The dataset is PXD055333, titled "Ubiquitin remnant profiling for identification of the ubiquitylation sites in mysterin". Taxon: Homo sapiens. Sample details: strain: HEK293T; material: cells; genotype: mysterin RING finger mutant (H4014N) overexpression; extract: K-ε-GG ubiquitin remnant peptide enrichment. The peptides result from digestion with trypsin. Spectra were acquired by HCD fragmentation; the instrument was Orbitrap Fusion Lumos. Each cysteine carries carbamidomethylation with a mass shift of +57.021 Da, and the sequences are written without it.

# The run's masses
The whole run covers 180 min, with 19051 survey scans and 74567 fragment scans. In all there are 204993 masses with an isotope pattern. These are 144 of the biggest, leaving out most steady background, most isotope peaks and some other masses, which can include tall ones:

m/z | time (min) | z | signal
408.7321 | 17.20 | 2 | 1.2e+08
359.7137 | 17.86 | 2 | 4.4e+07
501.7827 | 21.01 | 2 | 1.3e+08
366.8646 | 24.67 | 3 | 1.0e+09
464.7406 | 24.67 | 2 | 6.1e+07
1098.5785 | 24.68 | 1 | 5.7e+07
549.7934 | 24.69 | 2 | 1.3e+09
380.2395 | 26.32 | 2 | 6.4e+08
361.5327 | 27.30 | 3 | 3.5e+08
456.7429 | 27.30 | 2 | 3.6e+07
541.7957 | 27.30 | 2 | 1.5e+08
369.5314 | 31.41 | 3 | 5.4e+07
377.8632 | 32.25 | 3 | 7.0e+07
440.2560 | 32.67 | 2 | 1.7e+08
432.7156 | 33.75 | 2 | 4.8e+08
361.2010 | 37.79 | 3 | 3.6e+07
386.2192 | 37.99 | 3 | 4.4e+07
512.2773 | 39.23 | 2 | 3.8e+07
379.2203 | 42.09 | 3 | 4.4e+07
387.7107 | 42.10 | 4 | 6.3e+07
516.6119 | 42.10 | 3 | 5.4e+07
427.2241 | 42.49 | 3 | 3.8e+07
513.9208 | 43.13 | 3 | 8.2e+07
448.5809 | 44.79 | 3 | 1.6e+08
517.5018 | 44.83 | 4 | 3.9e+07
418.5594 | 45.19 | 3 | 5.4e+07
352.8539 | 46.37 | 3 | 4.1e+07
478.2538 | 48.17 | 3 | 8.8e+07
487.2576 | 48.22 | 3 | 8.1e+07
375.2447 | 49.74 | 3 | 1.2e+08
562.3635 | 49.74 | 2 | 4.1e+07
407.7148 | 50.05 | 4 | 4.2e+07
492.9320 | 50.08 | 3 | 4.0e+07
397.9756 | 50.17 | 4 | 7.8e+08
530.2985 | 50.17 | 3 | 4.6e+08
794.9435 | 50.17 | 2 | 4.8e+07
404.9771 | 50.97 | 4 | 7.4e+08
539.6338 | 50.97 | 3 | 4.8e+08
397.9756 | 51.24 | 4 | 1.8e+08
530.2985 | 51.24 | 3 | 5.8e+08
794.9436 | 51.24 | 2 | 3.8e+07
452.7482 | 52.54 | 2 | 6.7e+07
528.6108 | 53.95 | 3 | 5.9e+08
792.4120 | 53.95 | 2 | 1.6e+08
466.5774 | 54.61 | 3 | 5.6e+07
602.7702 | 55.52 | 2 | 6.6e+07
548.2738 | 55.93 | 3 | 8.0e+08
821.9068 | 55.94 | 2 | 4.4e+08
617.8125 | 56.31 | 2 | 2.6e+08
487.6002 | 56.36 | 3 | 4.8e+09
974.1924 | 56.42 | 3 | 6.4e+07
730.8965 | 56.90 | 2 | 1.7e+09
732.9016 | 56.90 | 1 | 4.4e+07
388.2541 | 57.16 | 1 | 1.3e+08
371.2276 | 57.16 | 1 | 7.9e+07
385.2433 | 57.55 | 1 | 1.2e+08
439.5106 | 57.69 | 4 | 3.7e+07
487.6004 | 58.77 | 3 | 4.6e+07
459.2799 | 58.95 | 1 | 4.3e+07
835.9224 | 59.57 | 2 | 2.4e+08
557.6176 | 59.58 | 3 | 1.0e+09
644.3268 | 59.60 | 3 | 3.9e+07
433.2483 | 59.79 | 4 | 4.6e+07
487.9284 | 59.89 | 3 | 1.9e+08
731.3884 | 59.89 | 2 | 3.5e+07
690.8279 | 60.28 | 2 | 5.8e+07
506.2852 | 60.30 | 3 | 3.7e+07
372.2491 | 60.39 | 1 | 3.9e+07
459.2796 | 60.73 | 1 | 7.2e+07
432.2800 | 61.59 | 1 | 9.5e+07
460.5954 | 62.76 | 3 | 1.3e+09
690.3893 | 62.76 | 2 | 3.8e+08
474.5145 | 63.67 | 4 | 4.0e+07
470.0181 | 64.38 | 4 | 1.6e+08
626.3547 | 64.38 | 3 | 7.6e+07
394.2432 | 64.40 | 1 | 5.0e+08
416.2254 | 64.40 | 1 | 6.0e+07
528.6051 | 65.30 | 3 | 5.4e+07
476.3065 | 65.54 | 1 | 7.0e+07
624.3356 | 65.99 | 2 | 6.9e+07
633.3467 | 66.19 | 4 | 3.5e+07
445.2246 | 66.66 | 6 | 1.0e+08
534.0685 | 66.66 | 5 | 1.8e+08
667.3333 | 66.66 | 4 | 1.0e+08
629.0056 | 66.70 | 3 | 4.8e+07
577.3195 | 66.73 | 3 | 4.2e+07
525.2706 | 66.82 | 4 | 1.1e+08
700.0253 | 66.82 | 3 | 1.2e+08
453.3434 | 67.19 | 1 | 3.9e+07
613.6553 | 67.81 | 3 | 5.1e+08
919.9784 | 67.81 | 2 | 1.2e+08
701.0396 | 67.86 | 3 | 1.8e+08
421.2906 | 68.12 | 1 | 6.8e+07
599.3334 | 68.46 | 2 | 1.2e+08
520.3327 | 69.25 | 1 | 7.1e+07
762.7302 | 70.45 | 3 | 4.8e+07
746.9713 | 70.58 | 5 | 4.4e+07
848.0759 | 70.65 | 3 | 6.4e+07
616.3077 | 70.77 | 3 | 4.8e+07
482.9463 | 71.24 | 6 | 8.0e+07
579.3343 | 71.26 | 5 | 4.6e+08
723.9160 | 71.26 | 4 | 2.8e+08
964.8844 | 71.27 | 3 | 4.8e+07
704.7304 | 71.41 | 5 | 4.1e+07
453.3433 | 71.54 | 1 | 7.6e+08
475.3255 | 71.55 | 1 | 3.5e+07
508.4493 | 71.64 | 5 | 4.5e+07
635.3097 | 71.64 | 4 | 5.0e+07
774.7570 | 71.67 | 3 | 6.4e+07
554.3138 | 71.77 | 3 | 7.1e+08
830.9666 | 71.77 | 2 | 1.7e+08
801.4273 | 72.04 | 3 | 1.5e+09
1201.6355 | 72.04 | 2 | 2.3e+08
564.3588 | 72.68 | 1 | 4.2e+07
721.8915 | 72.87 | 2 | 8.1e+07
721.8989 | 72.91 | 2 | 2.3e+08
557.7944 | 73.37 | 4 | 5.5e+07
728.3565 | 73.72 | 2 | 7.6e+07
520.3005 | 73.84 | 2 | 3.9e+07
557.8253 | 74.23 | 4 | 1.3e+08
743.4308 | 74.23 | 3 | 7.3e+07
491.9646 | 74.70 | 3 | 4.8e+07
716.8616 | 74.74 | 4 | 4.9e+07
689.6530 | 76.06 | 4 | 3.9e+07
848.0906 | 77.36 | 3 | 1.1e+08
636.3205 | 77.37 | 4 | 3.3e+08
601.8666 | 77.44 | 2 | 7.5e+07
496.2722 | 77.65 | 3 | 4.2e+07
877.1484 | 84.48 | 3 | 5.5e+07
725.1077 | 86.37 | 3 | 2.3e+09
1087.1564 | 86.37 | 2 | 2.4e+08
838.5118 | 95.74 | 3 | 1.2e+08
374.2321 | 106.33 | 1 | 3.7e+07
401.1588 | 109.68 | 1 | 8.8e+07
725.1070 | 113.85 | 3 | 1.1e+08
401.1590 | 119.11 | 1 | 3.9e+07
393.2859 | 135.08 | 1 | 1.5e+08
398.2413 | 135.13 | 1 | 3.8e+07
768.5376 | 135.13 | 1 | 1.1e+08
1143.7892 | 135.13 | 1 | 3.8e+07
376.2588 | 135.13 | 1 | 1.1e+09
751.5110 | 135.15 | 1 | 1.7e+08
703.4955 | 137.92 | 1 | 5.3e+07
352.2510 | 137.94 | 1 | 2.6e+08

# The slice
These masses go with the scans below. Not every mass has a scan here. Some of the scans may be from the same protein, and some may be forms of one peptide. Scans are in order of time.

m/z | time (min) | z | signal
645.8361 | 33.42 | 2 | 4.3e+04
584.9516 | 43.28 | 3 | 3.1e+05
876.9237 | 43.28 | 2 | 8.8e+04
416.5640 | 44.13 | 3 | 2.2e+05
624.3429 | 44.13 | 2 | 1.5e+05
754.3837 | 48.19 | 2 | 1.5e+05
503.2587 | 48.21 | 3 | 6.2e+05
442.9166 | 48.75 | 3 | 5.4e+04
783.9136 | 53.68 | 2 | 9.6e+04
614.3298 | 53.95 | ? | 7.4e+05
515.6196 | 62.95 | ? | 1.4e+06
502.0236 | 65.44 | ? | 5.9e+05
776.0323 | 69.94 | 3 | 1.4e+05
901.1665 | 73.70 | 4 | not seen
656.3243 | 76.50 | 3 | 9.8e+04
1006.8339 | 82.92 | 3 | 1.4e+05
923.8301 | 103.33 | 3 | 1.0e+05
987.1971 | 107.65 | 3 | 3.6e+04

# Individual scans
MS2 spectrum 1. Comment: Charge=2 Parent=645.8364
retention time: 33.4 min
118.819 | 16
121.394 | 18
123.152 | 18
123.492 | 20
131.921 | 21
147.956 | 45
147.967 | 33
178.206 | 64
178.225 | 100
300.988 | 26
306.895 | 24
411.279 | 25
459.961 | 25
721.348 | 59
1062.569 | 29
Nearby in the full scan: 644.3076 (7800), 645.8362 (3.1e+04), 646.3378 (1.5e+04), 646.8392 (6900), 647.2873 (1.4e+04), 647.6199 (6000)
Best candidate: EVVK(gg)TDSAATR (0.60)
Protein: Zinc finger protein ZPR1 (ZPR1, O75312), if the peptide is right
Assignments: 721.348 [y7], 1062.569 [y9]

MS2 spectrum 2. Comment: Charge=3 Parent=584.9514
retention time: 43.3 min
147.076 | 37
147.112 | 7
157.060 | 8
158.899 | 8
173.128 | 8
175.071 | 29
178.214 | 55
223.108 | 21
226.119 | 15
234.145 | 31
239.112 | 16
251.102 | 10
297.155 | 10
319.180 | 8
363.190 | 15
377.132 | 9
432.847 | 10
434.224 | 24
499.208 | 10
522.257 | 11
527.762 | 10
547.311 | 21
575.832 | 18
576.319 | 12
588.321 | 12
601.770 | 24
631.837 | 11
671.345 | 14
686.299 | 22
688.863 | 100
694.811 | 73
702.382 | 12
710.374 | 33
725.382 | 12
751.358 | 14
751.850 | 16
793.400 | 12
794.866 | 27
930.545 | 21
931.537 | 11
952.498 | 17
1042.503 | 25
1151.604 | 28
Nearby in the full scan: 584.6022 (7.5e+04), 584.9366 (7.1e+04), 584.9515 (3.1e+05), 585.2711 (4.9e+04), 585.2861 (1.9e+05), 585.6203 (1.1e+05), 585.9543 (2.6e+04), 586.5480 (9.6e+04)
Best candidate: SSSDPQAQK(gg)YIAESK (0.99)
Protein: Heat shock 70 kDa protein 14 (HSPA14, Q0VDF9)
Assignments: 147.076 [a2], 147.112 [y1], 157.060 [b2-H2O], 175.071 [b2], 226.119 [PQ internal], 234.145 [y2], 297.155 [PQA internal], 363.190 [y3], 377.132 [b4], 434.224 [y4], 547.311 [y5], 688.863 [y11^2], 710.374 [y6], 751.358 [b13-H2O^2], 751.850 [b13-NH3^2], 794.866 [b14-H2O^2], 952.498 [y7], 1151.604 [y9]

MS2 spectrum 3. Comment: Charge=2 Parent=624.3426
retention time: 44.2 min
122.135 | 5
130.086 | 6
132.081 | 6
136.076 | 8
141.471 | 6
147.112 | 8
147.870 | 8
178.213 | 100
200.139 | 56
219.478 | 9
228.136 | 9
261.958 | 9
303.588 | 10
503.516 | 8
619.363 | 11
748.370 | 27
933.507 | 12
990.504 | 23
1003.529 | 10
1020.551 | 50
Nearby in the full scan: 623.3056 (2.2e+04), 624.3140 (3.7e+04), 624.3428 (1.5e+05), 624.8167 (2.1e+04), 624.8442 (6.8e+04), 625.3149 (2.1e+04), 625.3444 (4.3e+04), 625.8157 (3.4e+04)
Best candidate: NISNTVMK(gg)VK (0.90)
Protein: Heat shock 70 kDa protein 14 (HSPA14, Q0VDF9)
Assignments: 130.086 [y1-NH3], 147.112 [y1], 200.139 [a2], 228.136 [b2], 619.363 [y4], 933.507 [y7], 1003.529 [y8-NH3], 1020.551 [y8]

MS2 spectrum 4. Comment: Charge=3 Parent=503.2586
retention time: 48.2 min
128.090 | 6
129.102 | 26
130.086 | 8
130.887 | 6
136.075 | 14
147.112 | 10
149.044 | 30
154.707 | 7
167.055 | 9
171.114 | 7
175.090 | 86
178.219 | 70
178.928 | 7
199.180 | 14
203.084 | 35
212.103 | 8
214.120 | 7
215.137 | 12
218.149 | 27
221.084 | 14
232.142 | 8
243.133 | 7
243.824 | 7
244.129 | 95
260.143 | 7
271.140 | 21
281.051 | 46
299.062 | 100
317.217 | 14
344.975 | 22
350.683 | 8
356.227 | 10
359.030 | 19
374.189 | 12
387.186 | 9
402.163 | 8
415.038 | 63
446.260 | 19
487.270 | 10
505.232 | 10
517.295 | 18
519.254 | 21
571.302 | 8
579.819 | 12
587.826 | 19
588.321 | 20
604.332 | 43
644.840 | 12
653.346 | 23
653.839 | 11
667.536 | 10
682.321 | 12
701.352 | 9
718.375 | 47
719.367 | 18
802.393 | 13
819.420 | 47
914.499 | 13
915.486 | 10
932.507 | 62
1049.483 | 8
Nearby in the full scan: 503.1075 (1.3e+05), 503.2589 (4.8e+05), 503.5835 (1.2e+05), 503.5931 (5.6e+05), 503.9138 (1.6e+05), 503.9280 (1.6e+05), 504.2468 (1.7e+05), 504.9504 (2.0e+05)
Best candidate: AMMK(gg)LTNSAEVAK (0.99)
Protein: Heat shock 70 kDa protein 14 (HSPA14, Q0VDF9)
Assignments: 129.102 [y1-H2O], 130.086 [y1-NH3], 147.112 [y1], 175.090 [a2], 203.084 [b2], 218.149 [y2], 317.217 [y3], 350.683 [y7-H2O^2], 387.186 [b6-NH3^2], 402.163 [NSAE internal], 446.260 [y4], 487.270 [MK(gg)L internal], 517.295 [y5], 587.826 [y10^2], 588.321 [MK(gg)LT internal], 604.332 [y6], 644.840 [y11-NH3^2], 653.346 [y11^2], 701.352 [y7-NH3], 718.375 [y7], 802.393 [y8-NH3], 819.420 [y8], 914.499 [y9-H2O], 915.486 [y9-NH3], 932.507 [y9]

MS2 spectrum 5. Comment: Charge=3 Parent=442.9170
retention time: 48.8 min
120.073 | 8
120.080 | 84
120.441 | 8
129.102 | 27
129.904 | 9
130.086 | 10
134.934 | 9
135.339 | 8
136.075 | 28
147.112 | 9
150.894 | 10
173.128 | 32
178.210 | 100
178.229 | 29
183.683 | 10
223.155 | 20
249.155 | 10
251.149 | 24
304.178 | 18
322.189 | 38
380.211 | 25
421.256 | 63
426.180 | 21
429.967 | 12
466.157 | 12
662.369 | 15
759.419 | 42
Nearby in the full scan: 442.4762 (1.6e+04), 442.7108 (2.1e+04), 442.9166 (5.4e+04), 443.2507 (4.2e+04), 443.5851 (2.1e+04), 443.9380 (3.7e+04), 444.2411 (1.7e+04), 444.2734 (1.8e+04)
Best candidate: HIAVFPCK(gg)IK (0.99)
Protein: Eukaryotic translation initiation factor 5B (EIF5B, O60841)
Assignments: 120.080 [Imm-F], 129.102 [y1-H2O], 130.086 [y1-NH3], 147.112 [y1], 223.155 [a2], 251.149 [b2], 304.178 [b3-H2O], 322.189 [b3], 380.211 [y5^2], 421.256 [b4], 662.369 [y4], 759.419 [y5]

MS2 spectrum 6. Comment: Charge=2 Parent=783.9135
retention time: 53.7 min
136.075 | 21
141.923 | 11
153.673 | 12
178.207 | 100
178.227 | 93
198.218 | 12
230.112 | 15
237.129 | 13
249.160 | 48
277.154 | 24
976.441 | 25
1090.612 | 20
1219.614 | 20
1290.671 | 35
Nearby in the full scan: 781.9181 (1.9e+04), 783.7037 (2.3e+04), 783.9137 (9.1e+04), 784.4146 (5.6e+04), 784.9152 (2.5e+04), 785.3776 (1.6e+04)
Best candidate: YIAESK(gg)CLVIEK (0.70); YIAESKCLVIEK(gg) (0.15)
Protein: Heat shock 70 kDa protein 14 (HSPA14, Q0VDF9)
Assignments (best match): 136.075 [Imm-Y], 249.160 [a2], 277.154 [b2], 1090.612 [y8], 1219.614 [y9], 1290.671 [y10]

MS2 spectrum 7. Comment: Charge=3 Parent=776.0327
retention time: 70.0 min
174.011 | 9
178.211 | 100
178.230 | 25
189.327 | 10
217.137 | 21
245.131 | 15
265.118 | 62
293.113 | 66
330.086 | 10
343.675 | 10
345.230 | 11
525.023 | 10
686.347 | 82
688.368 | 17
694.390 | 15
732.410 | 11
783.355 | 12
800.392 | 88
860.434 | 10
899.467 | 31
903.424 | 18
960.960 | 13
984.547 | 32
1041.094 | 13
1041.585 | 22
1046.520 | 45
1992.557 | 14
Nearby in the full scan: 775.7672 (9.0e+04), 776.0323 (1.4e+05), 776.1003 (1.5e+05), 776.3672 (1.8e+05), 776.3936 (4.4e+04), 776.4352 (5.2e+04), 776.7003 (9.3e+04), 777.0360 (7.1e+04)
Best candidate: YEIDTGEETK(gg)FVNPEDVAR (0.90)
Protein: Heat shock 70 kDa protein 14 (HSPA14, Q0VDF9)
Assignments: 265.118 [a2], 293.113 [b2], 343.675 [y6^2], 345.230 [y3], 686.347 [y6], 783.355 [y7-NH3], 800.392 [y7], 899.467 [y8], 903.424 [y15^2], 960.960 [y16^2], 1046.520 [y9]

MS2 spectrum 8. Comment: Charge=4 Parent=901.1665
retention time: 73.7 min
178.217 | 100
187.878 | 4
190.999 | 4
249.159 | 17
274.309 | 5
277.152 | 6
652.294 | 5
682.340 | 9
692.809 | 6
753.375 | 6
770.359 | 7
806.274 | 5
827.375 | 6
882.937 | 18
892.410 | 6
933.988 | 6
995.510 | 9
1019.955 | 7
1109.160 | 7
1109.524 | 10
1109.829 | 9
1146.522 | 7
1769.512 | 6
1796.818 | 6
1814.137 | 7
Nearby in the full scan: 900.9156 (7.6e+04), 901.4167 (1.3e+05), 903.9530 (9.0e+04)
Best candidate: YLTNAYSRDEFTNTCPSDK(gg)EVEIAYSDVAK picked at isotope +1 (0.60)
Protein: Chloride intracellular channel protein 4 (CLIC4, Q9Y696), if the peptide is right
Assignments: 249.159 [a2], 277.152 [b2], 682.340 [y6], 753.375 [y7], 882.937 [y15^2], 995.510 [y9], 1146.522 [y29^3]

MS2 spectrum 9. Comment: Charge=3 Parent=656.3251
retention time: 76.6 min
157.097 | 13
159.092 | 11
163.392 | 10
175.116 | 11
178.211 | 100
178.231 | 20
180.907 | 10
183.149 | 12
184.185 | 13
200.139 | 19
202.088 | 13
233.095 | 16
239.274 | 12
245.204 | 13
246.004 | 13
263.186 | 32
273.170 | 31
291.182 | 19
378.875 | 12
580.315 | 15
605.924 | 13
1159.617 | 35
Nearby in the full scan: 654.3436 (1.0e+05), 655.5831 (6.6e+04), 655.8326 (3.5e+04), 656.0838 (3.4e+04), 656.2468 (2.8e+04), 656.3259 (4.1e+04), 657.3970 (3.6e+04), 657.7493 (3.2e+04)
Best candidate: TMAWGNFPAEK(gg)GQLFR (0.60)
Protein: CREB-regulated transcription coactivator 2 (CRTC2, Q53ET0), if the peptide is right
Assignments: 159.092 [Imm-W], 175.116 [y1], 233.095 [b2], 580.315 [y9^2], 1159.617 [y9]

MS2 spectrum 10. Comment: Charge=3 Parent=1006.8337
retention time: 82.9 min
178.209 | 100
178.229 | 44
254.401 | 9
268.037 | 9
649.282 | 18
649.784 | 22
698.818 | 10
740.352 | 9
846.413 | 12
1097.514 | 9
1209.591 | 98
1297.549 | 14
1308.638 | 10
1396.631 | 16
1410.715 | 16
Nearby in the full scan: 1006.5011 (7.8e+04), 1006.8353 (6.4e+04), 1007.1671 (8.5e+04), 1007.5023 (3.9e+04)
Best candidate: ETAHSVLGSDANDVVITVPFDFGEK(gg)QK picked at isotope +1 (0.55)
Protein: Heat shock 70 kDa protein 14 (HSPA14, Q0VDF9), if the peptide is right
Assignments: 649.282 [b13^2], 649.784 [b13^2 isotope], 698.818 [b14^2], 846.413 [b17-H2O^2], 1209.591 [y9], 1297.549 [b13], 1308.638 [y10], 1396.631 [b14]

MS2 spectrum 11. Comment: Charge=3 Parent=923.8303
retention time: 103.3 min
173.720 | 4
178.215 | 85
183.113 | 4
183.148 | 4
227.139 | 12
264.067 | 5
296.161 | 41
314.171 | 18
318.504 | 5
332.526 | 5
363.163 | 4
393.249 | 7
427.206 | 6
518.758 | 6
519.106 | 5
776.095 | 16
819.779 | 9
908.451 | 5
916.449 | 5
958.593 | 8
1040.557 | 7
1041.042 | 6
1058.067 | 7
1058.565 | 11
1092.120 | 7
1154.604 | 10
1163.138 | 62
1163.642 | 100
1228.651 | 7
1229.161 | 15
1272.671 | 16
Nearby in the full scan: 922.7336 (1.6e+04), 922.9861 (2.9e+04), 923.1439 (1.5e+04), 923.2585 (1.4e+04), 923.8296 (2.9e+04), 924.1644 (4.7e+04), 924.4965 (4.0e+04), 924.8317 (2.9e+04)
Best candidate: (ac)-ALSMPLNGLK(gg)EEDKEPLIELFVK (0.50); (ac)-ALSMPLNGLKEEDK(gg)EPLIELFVK (0.40)
Protein: Chloride intracellular channel protein 4 (CLIC4, Q9Y696)
Assignments (best match): 227.139 [b2], 296.161 [b3-H2O], 314.171 [b3], 393.249 [y3], 958.593 [y8], 1058.067 [y17^2], 1058.565 [y17^2 isotope], 1163.138 [y19^2], 1163.642 [y19^2 isotope], 1228.651 [y20^2], 1229.161 [y20^2 isotope]

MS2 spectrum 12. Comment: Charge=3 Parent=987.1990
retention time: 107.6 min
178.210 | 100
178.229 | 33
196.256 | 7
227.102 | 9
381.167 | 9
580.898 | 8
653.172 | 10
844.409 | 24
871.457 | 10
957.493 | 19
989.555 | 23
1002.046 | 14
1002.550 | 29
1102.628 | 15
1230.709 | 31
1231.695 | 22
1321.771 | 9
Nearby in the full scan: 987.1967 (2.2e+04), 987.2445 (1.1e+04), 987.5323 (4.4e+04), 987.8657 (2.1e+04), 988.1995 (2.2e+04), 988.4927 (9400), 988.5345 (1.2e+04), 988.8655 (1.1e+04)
Best candidate: IPELDFEIPAFSQK(gg)GALTTVEGLITR (0.60)
Protein: Zinc finger protein ZPR1 (ZPR1, O75312), if the peptide is right
Assignments: 844.409 [b7], 957.493 [b8], 989.555 [y9], 1002.046 [y18^2], 1002.550 [y18^2 isotope], 1102.628 [y10], 1230.709 [y12]

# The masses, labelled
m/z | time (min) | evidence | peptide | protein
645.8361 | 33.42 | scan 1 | EVVK(gg)TDSAATR (uncertain) | ZPR1, if the peptide is right
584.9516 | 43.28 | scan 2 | SSSDPQAQK(gg)YIAESK | HSPA14
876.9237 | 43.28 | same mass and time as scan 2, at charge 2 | SSSDPQAQK(gg)YIAESK | HSPA14
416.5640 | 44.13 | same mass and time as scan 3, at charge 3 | NISNTVMK(gg)VK | HSPA14
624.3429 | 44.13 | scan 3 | NISNTVMK(gg)VK | HSPA14
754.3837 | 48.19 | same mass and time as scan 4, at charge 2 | AMMK(gg)LTNSAEVAK | HSPA14
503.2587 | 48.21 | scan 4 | AMMK(gg)LTNSAEVAK | HSPA14
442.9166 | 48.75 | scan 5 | HIAVFPCK(gg)IK | EIF5B
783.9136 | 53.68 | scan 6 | YIAESK(gg)CLVIEK (site uncertain) | HSPA14
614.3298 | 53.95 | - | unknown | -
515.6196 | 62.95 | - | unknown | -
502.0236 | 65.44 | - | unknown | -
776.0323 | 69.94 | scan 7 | YEIDTGEETK(gg)FVNPEDVAR | HSPA14
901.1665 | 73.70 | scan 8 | YLTNAYSRDEFTNTCPSDK(gg)EVEIAYSDVAK picked at isotope +1 (uncertain) | CLIC4, if the peptide is right
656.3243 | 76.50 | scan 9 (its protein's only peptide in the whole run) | TMAWGNFPAEK(gg)GQLFR (uncertain) | CRTC2, if the peptide is right (rests on one peptide)
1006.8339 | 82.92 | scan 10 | ETAHSVLGSDANDVVITVPFDFGEK(gg)QK picked at isotope +1 (uncertain) | HSPA14, if the peptide is right
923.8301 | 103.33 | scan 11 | (ac)-ALSMPLNGLK(gg)EEDKEPLIELFVK (site uncertain) | CLIC4
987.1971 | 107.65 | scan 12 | IPELDFEIPAFSQK(gg)GALTTVEGLITR (uncertain) | ZPR1, if the peptide is right

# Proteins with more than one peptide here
- Scans 2, 3, 4, 6 and 7: 5 peptides of Heat shock 70 kDa protein 14 (HSPA14, Q0VDF9). These scans cover residues 59-68, 74-94, 100-118 and 257-269 of its 509 residues. Scan 10 may belong here too.